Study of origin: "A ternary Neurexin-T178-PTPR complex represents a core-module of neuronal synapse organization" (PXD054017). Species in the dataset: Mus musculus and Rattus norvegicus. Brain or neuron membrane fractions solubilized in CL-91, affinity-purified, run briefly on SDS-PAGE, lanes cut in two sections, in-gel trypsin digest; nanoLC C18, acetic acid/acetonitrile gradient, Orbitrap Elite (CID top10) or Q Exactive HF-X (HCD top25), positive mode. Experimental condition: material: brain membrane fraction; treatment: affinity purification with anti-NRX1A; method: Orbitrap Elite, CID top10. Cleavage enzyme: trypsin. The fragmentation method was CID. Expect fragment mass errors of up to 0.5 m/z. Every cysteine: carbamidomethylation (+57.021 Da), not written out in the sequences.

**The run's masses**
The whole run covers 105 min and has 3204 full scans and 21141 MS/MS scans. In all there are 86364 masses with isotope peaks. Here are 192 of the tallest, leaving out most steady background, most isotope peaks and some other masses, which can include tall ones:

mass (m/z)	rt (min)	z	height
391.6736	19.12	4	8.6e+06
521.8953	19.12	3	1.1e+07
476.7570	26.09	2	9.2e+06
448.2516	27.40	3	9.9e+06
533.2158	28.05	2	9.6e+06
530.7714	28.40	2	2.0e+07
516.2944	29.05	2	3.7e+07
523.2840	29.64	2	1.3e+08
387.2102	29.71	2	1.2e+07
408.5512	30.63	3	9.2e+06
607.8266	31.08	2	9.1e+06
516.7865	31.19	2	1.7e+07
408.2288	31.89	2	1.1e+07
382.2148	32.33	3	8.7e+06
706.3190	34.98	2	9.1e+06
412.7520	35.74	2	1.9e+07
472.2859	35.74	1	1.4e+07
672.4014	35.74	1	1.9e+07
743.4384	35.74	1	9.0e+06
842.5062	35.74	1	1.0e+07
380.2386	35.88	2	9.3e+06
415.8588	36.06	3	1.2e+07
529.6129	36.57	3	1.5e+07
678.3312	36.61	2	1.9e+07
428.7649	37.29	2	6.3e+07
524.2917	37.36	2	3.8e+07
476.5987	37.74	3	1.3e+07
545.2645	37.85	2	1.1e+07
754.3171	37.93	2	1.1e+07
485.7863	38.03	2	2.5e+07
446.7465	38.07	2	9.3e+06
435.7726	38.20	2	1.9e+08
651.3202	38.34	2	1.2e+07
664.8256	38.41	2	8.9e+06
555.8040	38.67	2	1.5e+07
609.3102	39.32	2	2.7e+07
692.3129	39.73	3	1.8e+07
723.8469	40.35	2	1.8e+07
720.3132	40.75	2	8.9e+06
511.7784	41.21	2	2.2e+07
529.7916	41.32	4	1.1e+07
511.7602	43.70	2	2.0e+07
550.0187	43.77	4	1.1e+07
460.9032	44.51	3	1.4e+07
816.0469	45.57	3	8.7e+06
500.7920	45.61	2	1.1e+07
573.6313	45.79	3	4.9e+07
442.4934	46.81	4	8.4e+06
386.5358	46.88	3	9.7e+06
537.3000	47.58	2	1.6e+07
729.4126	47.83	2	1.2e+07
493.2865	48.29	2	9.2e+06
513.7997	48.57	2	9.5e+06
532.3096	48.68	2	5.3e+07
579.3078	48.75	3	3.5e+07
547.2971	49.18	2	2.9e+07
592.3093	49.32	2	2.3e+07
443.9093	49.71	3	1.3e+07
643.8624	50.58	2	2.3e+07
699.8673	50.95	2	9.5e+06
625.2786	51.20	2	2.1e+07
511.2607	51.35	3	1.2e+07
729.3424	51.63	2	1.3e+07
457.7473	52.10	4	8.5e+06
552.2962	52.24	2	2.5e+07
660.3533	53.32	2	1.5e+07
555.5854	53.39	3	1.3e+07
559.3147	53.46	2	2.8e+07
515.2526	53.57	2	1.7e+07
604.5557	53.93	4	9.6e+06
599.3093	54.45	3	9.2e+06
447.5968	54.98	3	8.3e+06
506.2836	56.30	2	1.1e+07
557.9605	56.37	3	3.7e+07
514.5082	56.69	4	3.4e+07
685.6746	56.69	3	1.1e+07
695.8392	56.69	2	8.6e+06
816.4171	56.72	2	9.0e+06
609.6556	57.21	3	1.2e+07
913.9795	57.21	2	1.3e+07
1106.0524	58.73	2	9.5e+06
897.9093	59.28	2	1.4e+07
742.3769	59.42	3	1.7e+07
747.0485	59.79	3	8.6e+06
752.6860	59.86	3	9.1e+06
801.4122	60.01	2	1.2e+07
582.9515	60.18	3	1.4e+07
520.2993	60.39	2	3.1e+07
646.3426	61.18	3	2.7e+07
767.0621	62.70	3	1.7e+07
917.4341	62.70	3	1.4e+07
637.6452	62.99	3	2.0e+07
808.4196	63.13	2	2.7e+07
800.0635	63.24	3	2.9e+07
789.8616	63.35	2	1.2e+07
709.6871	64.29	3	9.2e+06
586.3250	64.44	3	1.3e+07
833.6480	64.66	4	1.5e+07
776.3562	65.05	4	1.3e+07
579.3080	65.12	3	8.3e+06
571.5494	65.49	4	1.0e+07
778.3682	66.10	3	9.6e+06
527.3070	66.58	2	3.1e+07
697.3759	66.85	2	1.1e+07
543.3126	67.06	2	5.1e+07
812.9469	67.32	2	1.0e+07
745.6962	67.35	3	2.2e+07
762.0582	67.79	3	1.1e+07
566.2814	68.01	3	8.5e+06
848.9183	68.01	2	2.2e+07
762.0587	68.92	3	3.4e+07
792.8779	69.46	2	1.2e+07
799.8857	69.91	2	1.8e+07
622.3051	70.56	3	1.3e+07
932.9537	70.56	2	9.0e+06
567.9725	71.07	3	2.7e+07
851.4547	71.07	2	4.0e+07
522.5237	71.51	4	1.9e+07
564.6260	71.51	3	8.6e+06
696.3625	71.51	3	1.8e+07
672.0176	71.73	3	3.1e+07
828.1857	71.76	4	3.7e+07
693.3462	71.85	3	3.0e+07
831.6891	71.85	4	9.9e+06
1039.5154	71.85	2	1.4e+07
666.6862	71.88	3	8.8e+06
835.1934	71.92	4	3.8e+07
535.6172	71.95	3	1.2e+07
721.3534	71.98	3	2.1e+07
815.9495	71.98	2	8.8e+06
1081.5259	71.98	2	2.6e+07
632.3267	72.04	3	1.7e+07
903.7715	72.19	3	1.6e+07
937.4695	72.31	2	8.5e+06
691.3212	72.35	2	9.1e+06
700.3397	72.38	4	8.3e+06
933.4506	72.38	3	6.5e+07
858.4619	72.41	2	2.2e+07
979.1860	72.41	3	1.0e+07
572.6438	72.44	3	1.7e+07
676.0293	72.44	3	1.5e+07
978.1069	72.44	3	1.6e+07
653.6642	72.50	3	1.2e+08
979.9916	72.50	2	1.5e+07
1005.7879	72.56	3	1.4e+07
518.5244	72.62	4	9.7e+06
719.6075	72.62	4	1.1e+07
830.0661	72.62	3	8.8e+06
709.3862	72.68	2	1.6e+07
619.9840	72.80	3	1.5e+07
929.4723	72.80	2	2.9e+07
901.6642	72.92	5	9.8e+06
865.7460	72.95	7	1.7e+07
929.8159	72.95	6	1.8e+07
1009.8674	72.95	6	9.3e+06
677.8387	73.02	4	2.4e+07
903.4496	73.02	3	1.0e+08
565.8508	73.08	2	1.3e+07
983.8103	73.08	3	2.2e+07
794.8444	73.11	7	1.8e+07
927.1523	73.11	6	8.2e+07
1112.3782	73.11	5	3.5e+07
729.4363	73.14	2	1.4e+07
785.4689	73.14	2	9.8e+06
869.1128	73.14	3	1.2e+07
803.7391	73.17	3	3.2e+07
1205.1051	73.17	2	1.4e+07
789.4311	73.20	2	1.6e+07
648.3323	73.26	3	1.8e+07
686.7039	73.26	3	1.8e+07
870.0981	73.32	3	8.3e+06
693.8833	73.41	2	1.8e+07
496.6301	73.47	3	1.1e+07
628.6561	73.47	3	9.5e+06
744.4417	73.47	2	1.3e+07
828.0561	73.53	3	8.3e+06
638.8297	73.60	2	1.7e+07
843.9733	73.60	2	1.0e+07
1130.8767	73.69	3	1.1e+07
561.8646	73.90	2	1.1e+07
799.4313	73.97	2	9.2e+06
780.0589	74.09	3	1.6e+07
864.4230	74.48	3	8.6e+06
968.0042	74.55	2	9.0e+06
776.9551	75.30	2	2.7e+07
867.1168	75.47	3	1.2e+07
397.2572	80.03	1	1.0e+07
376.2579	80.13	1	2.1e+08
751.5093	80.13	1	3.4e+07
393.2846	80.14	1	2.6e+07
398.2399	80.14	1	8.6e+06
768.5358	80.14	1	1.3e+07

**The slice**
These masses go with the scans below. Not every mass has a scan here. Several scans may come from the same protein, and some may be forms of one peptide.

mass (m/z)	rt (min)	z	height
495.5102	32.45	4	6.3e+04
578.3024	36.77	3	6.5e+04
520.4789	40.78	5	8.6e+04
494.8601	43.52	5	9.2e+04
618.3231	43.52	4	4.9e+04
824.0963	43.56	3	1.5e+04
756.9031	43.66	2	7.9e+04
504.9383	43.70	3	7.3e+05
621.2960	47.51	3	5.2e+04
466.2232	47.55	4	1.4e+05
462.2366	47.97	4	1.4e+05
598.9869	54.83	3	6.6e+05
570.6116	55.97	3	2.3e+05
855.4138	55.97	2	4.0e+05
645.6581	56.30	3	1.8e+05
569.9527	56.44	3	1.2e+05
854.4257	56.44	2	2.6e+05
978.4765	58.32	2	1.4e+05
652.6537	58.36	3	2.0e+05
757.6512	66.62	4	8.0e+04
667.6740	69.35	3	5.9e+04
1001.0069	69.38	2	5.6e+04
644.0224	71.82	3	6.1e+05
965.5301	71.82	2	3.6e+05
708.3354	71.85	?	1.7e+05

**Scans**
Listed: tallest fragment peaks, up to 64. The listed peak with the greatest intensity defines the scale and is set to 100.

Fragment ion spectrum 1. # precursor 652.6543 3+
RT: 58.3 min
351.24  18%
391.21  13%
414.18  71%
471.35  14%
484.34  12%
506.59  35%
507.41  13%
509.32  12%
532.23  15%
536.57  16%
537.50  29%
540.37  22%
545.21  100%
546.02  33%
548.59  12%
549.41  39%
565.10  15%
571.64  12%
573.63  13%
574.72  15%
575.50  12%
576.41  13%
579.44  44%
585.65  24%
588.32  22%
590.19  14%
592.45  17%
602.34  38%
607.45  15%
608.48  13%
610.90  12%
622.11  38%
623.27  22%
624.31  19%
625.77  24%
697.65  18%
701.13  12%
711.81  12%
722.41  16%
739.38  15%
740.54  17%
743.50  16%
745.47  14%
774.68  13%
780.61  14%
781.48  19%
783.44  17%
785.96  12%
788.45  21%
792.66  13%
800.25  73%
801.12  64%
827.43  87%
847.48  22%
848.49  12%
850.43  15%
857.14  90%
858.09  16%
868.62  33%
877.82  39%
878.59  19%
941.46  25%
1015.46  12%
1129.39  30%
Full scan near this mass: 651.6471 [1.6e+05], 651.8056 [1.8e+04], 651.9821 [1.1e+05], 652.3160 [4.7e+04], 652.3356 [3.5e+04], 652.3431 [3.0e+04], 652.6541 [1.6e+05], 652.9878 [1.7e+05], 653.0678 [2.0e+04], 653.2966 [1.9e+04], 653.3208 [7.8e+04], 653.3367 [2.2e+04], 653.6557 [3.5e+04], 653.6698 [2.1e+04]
Interpretation: VYQFDQSFNPQGAVEVK - confident, 99%
Fragment assignments: y5 at 545.21, y6 +G at 602.34, y8 +PQ at 827.43, y8^2 at 414.18, y9 +N at 941.46, y9^2 at 471.35, y11^2 +SF at 588.32, y14^2 +FDQ at 783.44, b3 +VYQ at 391.21, b6 +FDQ at 781.48, b8 +SF at 1015.46, b9 +N at 1129.39, b7-18 at 850.43, y5 M+1 at 546.02

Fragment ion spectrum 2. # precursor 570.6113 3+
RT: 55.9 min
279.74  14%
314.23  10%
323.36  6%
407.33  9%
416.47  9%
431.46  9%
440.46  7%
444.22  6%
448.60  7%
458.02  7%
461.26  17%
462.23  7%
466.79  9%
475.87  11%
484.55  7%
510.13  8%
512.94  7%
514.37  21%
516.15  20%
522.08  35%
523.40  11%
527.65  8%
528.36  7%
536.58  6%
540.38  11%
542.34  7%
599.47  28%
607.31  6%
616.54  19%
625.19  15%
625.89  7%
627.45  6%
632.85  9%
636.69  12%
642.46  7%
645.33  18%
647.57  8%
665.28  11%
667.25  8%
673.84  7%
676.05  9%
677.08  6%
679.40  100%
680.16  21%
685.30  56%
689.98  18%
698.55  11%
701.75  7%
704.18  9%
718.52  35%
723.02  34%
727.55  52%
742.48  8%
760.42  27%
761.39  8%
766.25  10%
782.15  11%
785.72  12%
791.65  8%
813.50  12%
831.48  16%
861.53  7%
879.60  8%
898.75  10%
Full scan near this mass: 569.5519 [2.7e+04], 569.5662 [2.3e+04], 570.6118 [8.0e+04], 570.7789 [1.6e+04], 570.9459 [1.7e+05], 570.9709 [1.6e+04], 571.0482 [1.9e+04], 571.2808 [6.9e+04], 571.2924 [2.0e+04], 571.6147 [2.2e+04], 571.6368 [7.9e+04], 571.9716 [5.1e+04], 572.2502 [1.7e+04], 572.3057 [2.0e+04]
Interpretation: GAQGFGFTIADSPTGQR - confident, 99%
Fragment assignments: y5^2 at 279.74, y6 +S at 645.33, y6^2 at 323.36, y7 +D at 760.42, y8 +A at 831.48, y8^2 at 416.47, y10^2 +TI at 523.40, y14^2 at 727.55, y15^2 +Q at 791.65, b4 at 314.23, b7 +FGF at 665.28, b9 +TI at 879.60, b9^2 at 440.46, b10^2 +A at 475.87, b14^2 at 676.05, y14-18^2 at 718.52, b9-18 at 861.53, b9-18^2 at 431.46, b10-18^2 at 466.79, y4 or b5 at 461.26, b13-18^2 or y12-18^2 at 616.54, y12^2 or b13^2 at 625.19, y7 M+1 at 761.39

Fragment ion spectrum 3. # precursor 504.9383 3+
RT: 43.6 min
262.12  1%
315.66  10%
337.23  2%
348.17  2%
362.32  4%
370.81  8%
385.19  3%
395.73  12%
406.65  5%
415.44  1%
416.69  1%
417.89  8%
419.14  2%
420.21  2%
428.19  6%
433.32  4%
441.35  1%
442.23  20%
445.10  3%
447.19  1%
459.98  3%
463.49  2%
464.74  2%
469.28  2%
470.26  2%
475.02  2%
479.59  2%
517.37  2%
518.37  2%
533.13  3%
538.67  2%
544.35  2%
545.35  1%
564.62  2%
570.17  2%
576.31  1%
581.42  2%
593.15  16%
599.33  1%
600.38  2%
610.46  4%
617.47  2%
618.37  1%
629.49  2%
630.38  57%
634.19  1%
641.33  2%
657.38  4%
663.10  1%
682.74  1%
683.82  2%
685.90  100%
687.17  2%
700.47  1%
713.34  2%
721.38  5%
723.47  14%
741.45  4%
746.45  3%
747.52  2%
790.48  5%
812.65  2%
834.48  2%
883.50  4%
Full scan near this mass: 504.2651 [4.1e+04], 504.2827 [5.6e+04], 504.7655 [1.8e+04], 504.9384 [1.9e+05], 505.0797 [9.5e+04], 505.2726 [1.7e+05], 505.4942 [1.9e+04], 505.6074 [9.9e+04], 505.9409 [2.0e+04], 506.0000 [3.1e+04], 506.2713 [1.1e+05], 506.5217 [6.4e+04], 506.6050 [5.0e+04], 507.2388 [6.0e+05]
Interpretation: AAGGKPAGLCPLCLK - confident, 99%
Fragment assignments: y3 +CLK at 420.21, y5 +PL at 630.38, y5^2 at 315.66, y6 +C at 790.48, y6^2 at 395.73, y12^2 at 657.38, y13^2 +G at 685.90, y14^2 +A at 721.38, b5 at 385.19, b8 +PAG at 610.46, b9 +L at 723.47, b9^2 at 362.32, b10 +C at 883.50, b10^2 at 442.23, b14^2 at 683.82

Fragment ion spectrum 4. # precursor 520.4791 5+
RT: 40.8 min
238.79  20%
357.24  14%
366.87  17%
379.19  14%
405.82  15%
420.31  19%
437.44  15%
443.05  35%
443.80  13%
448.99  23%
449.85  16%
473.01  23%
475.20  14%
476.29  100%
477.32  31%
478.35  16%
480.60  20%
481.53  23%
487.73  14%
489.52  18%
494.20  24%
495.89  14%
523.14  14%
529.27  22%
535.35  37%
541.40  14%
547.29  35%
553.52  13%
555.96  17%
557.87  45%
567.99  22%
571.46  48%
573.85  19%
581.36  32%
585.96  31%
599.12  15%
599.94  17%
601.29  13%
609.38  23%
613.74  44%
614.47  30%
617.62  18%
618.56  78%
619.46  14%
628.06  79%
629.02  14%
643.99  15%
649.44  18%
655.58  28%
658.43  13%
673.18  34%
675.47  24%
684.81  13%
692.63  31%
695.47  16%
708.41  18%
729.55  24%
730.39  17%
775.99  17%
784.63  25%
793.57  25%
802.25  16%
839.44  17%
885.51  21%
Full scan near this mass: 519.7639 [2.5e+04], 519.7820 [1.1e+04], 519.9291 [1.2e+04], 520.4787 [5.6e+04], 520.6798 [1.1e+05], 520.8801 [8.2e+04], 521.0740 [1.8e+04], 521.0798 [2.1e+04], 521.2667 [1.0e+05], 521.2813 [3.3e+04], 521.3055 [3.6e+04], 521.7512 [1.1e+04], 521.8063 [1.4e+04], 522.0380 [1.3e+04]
Interpretation: KLQQHNMPHTELGAKPLQAPGFR - confident, 99%
Fragment assignments: y3 +GFR at 379.19, y4 +P at 476.29, y5 +A at 547.29, y6 +Q at 675.47, y8 +PL at 885.51, y11^2 +GAK at 571.46, y12^2 +L at 628.06, y13^2 +E at 692.63, b8^2 at 489.52, b9^2 +H at 557.87, b11^2 +TE at 673.18, b12^2 +L at 729.55, b14^2 +GA at 793.57, y4 M+1 at 477.32

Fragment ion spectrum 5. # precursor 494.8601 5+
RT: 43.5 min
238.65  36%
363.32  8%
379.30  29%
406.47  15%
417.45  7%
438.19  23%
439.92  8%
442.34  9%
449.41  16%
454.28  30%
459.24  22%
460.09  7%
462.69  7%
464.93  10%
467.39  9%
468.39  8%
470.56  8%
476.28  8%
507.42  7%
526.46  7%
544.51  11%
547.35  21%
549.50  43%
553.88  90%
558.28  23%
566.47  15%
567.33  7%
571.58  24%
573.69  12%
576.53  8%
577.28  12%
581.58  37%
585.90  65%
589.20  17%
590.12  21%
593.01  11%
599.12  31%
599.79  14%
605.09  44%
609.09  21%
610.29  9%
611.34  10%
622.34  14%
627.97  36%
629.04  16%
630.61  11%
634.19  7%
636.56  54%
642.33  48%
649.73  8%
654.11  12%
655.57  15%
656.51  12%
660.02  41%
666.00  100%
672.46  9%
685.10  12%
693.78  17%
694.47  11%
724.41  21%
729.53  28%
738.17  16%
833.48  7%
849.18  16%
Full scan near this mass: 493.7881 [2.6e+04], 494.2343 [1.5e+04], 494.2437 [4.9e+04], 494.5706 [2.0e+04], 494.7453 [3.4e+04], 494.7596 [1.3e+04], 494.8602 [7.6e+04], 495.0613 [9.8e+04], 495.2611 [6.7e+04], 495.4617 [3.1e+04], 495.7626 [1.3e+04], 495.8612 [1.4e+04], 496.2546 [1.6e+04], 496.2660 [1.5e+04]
Relative to scan 4, this peptide measures about 128.10 Da lighter. Shared peaks include scan 4's y3, y4, y5, y11^2 and y12^2. Shifted by that mass, divided by the ion's charge: that scan's b14^2 to 729.53 (b13^2 here).
Interpretation: LQQHNMPHTELGAKPLQAPGFR - confident, 99%
Fragment assignments: y3 +GFR at 379.30, y4 +P at 476.28, y4^2 at 238.65, y5 +A at 547.35, y11^2 at 571.58, y12^2 +L at 627.97, b9^2 at 544.51, b12^2 +ELG at 693.78, b13^2 +A at 729.53, b17^3 at 642.33, y4-17 at 459.24, y4-17 M+1 at 460.09

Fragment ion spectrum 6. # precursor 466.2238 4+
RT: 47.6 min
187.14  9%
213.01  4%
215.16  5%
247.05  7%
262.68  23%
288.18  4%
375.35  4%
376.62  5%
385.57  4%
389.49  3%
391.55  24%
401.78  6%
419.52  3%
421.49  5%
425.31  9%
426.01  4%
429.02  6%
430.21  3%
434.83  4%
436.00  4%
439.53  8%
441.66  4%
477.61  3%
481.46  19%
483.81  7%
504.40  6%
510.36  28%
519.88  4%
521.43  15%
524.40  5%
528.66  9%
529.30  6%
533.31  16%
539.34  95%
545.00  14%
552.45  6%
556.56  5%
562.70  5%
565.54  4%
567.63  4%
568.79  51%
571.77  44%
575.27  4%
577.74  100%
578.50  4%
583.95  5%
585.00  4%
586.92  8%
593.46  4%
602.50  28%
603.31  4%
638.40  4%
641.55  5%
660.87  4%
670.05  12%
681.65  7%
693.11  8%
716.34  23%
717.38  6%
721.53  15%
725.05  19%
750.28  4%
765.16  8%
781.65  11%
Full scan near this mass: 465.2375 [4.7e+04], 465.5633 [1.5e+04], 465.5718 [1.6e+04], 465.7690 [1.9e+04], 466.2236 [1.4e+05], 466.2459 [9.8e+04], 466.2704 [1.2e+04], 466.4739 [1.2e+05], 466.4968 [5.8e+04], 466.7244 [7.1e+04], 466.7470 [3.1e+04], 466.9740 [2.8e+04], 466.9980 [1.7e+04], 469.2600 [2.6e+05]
Interpretation: MDSSGPDYKELDVHLR - confident, 99%
Fragment assignments: y2 +LR at 288.18, y3 +H at 425.31, y4 +V at 524.40, y4^2 at 262.68, y9^2 at 586.92, y11^2 +PD at 693.11, y12^2 +G at 721.53, y12^3 at 481.46, y13^3 +S at 510.36, y14^3 +S at 539.34, y15^3 +D at 577.74, b2 +MD at 247.05, b6 at 575.27, b12^2 at 670.05, y15-18^3 at 571.77

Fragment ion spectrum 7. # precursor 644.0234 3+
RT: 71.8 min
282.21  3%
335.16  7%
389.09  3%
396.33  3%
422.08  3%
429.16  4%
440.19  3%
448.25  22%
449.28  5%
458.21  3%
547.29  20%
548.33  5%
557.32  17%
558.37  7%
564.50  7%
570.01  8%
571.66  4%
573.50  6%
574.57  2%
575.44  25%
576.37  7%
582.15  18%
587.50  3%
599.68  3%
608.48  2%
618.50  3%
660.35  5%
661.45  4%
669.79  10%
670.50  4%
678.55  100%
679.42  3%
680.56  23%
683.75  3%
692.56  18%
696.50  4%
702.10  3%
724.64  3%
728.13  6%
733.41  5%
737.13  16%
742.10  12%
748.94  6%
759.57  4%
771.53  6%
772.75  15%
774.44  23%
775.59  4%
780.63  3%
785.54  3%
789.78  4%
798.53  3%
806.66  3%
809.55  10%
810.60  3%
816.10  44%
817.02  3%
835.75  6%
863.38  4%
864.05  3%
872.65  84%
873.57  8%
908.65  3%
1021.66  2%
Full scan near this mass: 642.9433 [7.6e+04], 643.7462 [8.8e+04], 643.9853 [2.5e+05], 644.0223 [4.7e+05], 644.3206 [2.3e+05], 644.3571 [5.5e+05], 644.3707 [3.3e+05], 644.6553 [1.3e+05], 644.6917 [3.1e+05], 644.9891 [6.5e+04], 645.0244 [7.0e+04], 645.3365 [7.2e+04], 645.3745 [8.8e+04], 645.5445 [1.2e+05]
Interpretation: LFQSVPIGQSVNLVLCR - confident, 99%
Fragment assignments: y2 +CR at 335.16, y3 +L at 448.25, y4 +V at 547.29, y5 +L at 660.35, y6 +N at 774.44, y10^2 at 573.50, y12^2 +PI at 678.55, y14^2 +SV at 771.53, b5 at 575.44, b7 +PI at 785.54, b13^2 at 692.56, b14^2 +V at 742.10, b4-18 at 458.21, b5-18 at 557.32, y3 M+1 at 449.28, y4 M+1 at 548.33, b5 M+1 at 576.37, y6 M+1 at 775.59

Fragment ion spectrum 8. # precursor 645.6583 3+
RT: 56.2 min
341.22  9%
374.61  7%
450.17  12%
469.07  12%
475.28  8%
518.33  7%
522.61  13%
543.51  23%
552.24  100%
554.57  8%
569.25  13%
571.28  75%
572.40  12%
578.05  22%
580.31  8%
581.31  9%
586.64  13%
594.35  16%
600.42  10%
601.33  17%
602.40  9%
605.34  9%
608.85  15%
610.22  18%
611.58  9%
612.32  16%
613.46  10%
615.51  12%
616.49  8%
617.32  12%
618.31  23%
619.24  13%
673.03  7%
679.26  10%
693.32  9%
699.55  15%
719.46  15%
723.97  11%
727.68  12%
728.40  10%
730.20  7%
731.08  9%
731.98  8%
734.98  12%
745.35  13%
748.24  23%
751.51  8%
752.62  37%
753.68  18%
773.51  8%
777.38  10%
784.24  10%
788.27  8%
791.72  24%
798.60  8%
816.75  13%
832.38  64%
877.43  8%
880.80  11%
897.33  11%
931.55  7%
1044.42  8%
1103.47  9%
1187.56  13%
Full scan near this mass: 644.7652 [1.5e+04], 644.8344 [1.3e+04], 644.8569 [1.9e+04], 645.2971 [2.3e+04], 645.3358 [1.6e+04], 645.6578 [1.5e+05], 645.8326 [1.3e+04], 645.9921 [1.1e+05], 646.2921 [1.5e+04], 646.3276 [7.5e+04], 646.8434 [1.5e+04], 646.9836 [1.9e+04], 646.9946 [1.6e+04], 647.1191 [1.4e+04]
Interpretation: SNKLEFLPEEIGQM[+15.9949]QR - confident, 99%
Fragment assignments: y3 +M[+15.9949]QR at 450.17, y4 +Q at 578.05, y6 +IG at 748.24, y6^2 at 374.61, y7 +E at 877.43, y9 +PE at 1103.47, y9^2 at 552.24, y10^2 +L at 608.85, b6 at 719.46, b7 +L at 832.38, b10 +PEE at 1187.56, b10^2 at 594.35, b12^2 +IG at 679.26, b14^2 +QM[+15.9949] at 816.75, b15^2 +Q at 880.80, y6-18 at 730.20

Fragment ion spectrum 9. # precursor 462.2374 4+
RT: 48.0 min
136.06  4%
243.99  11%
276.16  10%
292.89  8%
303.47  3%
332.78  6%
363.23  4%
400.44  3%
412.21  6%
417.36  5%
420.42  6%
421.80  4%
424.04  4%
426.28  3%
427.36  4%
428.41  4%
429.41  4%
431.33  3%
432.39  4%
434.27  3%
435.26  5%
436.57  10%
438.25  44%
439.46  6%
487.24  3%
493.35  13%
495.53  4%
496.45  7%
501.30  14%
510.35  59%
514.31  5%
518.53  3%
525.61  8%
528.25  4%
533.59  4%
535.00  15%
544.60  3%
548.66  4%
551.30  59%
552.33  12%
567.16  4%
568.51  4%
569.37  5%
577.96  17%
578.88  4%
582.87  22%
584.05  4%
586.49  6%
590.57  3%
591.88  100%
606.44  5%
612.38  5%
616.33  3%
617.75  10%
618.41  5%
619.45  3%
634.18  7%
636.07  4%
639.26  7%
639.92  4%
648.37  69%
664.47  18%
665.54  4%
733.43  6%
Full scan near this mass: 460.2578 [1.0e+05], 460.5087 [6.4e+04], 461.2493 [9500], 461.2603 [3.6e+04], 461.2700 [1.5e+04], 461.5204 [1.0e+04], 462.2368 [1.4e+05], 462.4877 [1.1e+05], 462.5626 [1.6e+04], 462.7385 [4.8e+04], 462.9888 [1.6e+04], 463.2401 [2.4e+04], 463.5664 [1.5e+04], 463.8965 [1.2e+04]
Interpretation: SDKHGSPYFYLLGHPK - confident, 99%
Fragment assignments: y4 at 438.25, y5 +L at 551.30, y5^2 at 276.16, y6 +L at 664.47, y9^2 +YFY at 569.37, y10^2 +P at 617.75, b6 at 612.38, b8^2 +PY at 436.57, b9^2 +F at 510.35, b10^2 +Y at 591.88, b11^2 +L at 648.37, b14^3 +LGH at 535.00, y3-18 at 363.23, b9-18^2 at 501.30, b10-18^2 at 582.87, imm. Y at 136.06, y5 M+1 at 552.33, y6 M+1 at 665.54

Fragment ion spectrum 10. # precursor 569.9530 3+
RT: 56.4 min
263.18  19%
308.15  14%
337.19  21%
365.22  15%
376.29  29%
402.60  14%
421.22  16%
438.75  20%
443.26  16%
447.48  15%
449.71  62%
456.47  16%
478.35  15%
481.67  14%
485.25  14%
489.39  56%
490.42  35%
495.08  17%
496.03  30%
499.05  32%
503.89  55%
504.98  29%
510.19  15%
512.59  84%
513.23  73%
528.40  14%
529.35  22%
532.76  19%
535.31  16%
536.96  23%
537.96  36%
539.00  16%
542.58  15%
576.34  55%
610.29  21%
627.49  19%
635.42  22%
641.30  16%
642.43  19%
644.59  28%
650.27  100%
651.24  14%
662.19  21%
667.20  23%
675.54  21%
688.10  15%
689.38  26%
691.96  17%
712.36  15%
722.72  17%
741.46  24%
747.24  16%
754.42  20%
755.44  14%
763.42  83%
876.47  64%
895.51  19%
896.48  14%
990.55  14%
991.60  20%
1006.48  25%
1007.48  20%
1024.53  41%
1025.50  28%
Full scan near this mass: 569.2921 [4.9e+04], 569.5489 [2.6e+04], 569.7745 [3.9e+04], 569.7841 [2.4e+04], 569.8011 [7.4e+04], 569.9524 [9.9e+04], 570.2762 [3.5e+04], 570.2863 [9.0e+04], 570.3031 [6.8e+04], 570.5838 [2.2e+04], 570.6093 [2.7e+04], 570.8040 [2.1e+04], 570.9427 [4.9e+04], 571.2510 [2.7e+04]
Interpretation: FCLPGSAASQLSGSVAR - probable, 90%
Fragment assignments: y5 at 489.39, y6 +S at 576.34, y7 +L at 689.38, y14^2 at 644.59, b2 +FC at 308.15, b3 +L at 421.22, b6 +PGS at 662.19, b10^2 at 510.19, b12^2 +LS at 610.29

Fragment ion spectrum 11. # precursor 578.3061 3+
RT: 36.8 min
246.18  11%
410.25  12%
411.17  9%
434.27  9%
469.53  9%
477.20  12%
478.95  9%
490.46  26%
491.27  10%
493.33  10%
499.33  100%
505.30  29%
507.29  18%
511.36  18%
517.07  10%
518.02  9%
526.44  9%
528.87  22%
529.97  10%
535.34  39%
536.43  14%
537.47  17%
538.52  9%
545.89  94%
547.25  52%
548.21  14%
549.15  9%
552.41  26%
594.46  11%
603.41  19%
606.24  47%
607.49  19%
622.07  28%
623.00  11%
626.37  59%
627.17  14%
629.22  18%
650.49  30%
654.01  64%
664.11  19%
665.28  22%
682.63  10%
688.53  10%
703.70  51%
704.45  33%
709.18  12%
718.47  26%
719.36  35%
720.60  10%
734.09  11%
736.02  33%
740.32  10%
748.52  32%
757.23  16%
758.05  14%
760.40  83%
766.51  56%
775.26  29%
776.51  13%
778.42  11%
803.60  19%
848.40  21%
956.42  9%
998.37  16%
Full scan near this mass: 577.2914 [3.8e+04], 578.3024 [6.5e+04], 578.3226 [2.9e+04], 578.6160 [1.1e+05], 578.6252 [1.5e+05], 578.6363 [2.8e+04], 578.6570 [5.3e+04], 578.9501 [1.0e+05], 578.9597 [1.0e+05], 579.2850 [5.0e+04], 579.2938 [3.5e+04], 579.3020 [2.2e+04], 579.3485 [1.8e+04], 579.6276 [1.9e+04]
Interpretation: unknown

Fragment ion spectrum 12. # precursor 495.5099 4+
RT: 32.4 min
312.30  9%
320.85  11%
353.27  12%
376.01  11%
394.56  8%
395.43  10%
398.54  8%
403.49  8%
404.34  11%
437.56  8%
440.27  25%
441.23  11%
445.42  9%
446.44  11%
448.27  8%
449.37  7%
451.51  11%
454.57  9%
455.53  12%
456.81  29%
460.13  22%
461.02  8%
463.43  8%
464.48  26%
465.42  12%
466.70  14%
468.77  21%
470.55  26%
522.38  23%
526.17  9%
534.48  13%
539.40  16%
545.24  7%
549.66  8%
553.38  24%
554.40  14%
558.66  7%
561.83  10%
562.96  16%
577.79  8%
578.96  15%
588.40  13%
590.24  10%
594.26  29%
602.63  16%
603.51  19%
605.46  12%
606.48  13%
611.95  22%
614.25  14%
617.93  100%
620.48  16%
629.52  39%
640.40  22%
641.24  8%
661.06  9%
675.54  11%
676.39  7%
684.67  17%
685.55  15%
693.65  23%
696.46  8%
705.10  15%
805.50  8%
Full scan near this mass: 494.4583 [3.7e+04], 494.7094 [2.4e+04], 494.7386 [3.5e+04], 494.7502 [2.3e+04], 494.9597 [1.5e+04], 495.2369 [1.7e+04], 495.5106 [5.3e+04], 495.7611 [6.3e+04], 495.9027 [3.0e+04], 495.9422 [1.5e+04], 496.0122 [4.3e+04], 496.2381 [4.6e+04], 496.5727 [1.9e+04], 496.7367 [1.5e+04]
Interpretation: KAGSHIQTLMGSQSLQHR - confident, 99%
Fragment assignments: y2 +HR at 312.30, y3 +Q at 440.27, y4 +L at 553.38, y5 +S at 640.40, y9^2 at 522.38, y10^2 +L at 578.96, y11^2 +T at 629.52, y12^2 +Q at 693.65, y17^3 at 617.93, b9^2 at 468.77, b10^2 +M at 534.48, b11^2 +G at 562.96, b12^2 +S at 606.48, b8-18 at 805.50, b6 or y16^3 at 594.26, y5 M+1 at 641.24

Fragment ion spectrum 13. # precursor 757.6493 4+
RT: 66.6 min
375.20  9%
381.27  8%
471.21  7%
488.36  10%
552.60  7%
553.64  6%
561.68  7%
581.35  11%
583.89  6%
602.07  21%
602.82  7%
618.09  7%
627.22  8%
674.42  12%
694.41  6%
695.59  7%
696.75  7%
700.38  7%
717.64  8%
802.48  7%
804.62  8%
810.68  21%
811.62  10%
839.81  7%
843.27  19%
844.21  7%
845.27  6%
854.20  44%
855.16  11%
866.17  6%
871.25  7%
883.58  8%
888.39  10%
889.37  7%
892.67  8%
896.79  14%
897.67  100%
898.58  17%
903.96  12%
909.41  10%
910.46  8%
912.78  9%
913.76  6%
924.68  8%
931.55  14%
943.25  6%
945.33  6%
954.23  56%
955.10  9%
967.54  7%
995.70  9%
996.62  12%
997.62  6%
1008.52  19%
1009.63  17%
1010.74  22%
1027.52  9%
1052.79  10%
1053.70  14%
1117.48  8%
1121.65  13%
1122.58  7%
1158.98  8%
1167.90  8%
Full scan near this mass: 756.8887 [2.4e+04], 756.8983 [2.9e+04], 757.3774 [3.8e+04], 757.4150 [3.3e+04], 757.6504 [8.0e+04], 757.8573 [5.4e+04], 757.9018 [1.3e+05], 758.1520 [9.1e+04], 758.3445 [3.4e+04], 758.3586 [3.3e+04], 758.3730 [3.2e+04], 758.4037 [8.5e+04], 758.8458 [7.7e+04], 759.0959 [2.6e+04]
Interpretation: KENEGFGFVIISSLNRPESGATITVPHK - confident, 99%
Fragment assignments: y3 +PHK at 381.27, y5 +TV at 581.35, y6 +I at 694.41, y15^2 at 810.68, y16^2 +S at 854.20, y17^2 +S at 897.67, y18^2 +I at 954.23, y19^3 +I at 674.42, y24^3 at 843.27, b8 at 909.41, b9 +V at 1008.52, b16^2 at 896.79, y19^2 or y10 at 1010.74, b10 or y11-18 at 1121.65

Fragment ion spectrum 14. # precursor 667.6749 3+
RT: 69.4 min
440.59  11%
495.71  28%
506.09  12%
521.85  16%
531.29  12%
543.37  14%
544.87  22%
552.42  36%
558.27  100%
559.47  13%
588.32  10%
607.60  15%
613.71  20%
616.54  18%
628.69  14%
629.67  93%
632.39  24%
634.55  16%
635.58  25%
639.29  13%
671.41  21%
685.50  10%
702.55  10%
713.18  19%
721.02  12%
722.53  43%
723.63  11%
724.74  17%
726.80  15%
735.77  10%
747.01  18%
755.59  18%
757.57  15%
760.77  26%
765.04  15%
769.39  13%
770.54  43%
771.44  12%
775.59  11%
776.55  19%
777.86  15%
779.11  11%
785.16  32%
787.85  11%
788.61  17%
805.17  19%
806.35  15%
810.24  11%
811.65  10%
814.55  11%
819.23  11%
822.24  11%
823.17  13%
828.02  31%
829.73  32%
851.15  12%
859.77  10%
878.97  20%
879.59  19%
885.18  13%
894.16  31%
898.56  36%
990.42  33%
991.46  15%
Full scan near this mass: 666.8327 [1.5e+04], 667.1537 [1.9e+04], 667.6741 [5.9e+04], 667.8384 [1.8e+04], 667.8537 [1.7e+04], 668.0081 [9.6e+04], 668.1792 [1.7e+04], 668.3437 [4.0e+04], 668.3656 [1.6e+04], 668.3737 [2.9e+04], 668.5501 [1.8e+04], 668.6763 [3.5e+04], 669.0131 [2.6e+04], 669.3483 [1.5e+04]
Interpretation: ELWM[+15.9949]DNNALQVLPGSIGK - probable, 90%
Fragment assignments: y6 at 558.27, y7 +L at 671.41, y8 +V at 770.54, y9 +Q at 898.56, b8 at 990.42, b9^2 +L at 552.42, b10^2 +Q at 616.54, b12^2 +VL at 722.53, y8 M+1 at 771.44, b8 M+1 at 991.46

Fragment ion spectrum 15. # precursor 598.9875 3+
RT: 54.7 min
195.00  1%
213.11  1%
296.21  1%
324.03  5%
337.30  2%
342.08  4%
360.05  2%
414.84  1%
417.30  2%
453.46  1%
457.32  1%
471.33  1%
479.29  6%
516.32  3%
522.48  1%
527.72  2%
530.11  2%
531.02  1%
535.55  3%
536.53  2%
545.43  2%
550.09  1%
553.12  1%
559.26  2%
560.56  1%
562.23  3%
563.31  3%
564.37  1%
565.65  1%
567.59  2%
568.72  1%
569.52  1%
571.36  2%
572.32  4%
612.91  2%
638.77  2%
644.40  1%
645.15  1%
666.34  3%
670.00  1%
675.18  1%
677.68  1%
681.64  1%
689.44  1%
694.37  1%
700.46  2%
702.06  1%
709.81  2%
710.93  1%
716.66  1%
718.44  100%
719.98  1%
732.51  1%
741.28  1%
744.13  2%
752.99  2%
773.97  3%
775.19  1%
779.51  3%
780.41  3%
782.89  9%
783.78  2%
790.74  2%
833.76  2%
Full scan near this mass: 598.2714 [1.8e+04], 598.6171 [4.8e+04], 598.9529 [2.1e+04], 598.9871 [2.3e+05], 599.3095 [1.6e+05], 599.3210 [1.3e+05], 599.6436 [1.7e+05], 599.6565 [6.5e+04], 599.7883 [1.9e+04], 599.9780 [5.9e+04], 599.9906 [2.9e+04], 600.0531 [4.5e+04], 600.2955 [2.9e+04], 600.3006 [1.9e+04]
Interpretation: MDIAVSYTVPCAVKIK - likely, 70%
Fragment assignments: b3 +MDI at 360.05, b7 at 780.41, b3-18 at 342.08, y6 or y13^2 at 718.44

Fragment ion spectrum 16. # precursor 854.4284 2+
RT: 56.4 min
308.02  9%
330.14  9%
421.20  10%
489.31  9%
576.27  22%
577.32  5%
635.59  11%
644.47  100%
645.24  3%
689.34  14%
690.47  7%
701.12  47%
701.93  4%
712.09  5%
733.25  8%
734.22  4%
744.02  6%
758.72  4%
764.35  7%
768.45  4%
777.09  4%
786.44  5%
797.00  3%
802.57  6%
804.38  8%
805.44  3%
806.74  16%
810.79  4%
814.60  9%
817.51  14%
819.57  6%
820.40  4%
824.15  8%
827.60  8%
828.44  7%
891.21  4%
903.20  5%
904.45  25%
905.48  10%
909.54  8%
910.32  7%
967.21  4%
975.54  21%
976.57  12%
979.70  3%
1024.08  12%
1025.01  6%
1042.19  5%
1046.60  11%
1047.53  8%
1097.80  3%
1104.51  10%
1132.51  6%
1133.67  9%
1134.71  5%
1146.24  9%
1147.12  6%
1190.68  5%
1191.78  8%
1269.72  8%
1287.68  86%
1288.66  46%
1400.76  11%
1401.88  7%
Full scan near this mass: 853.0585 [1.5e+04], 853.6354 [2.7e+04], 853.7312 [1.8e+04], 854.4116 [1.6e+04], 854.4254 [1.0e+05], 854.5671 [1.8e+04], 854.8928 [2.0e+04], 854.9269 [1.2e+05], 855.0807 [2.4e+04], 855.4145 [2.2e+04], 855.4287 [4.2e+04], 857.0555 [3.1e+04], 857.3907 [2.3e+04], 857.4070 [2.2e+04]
The same neutral mass as scan 10, in a different charge state and at about the same time. Shared peaks include scan 10's b2, b3, y5, y6, y7 and y14^2.
Interpretation: FCLPGSAASQLSGSVAR - confident, 99%
Fragment assignments: y5 at 489.31, y6 +S at 576.27, y7 +L at 689.34, y8 +Q at 817.51, y9 +S at 904.45, y10 +A at 975.54, y11 +A at 1046.60, y12 +S at 1133.67, y13 +G at 1190.68, y14 +P at 1287.68, y14^2 at 644.47, y15 +L at 1400.76, y15^2 at 701.12, b2 +FC at 308.02, b3 +L at 421.20, b7 at 733.25, b8 +A at 804.38, b11 +SQL at 1132.51, y14-18 at 1269.72, y14-18^2 at 635.59, b8-18 at 786.44, y6 M+1 at 577.32, y7 M+1 at 690.47, b7 M+1 at 734.22, b8 M+1 at 805.44, y9 M+1 at 905.48, y10 M+1 at 976.57, y11 M+1 at 1047.53, y12 M+1 at 1134.71, y14 M+1 at 1288.66, y15 M+1 at 1401.88

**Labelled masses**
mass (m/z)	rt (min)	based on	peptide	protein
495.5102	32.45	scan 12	KAGSHIQTLMGSQSLQHR	Lrrc7
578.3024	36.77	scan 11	no label	-
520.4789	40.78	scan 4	KLQQHNMPHTELGAKPLQAPGFR	Magi2
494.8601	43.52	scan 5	LQQHNMPHTELGAKPLQAPGFR	Magi2
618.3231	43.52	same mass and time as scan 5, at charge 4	LQQHNMPHTELGAKPLQAPGFR	Magi2
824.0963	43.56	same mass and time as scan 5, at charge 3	LQQHNMPHTELGAKPLQAPGFR	Magi2
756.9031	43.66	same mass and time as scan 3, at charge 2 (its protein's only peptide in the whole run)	AAGGKPAGLCPLCLK	Srcin1 (rests on one peptide)
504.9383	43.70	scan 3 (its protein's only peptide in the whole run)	AAGGKPAGLCPLCLK	Srcin1 (rests on one peptide)
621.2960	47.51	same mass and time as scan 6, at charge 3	MDSSGPDYKELDVHLR	Magi2
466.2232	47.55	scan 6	MDSSGPDYKELDVHLR	Magi2
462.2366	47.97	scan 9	SDKHGSPYFYLLGHPK	Magi2
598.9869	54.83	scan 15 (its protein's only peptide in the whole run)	MDIAVSYTVPCAVKIK (uncertain)	Brd8, if the peptide is right (rests on one peptide)
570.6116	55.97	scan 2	GAQGFGFTIADSPTGQR	Magi2
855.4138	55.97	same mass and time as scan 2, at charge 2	GAQGFGFTIADSPTGQR	Magi2
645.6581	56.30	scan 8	SNKLEFLPEEIGQM[+15.9949]QR	Lrrc7
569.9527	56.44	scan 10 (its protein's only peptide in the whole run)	FCLPGSAASQLSGSVAR	Igsf9b (rests on one peptide)
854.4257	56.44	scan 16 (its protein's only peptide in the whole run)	FCLPGSAASQLSGSVAR	Igsf9b (rests on one peptide)
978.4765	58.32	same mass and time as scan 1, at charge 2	VYQFDQSFNPQGAVEVK	Lrrc7
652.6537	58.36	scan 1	VYQFDQSFNPQGAVEVK	Lrrc7
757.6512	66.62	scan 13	KENEGFGFVIISSLNRPESGATITVPHK	Magi2
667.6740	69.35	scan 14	ELWM[+15.9949]DNNALQVLPGSIGK	Lrrc7
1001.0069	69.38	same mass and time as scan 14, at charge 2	ELWM[+15.9949]DNNALQVLPGSIGK	Lrrc7
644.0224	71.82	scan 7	LFQSVPIGQSVNLVLCR	Magi2
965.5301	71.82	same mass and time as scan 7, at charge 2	LFQSVPIGQSVNLVLCR	Magi2
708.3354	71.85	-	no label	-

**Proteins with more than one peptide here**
- Scans 1, 8, 12 and 14: 4 peptides of Leucine-rich repeat-containing protein 7 (Lrrc7, Q80TE7). These scans cover residues 211-228, 354-369, 1027-1043 and 1325-1342 of its 1490 residues.
- Scans 2, 4, 5, 6, 7, 9 and 13: 7 peptides of Membrane-associated guanylate kinase, WW and PDZ domain-containing protein 2 (Magi2, Q9WVQ1). These scans cover residues 385-407, 491-507, 610-626, 766-781, 925-952 and 1240-1255 of its 1275 residues.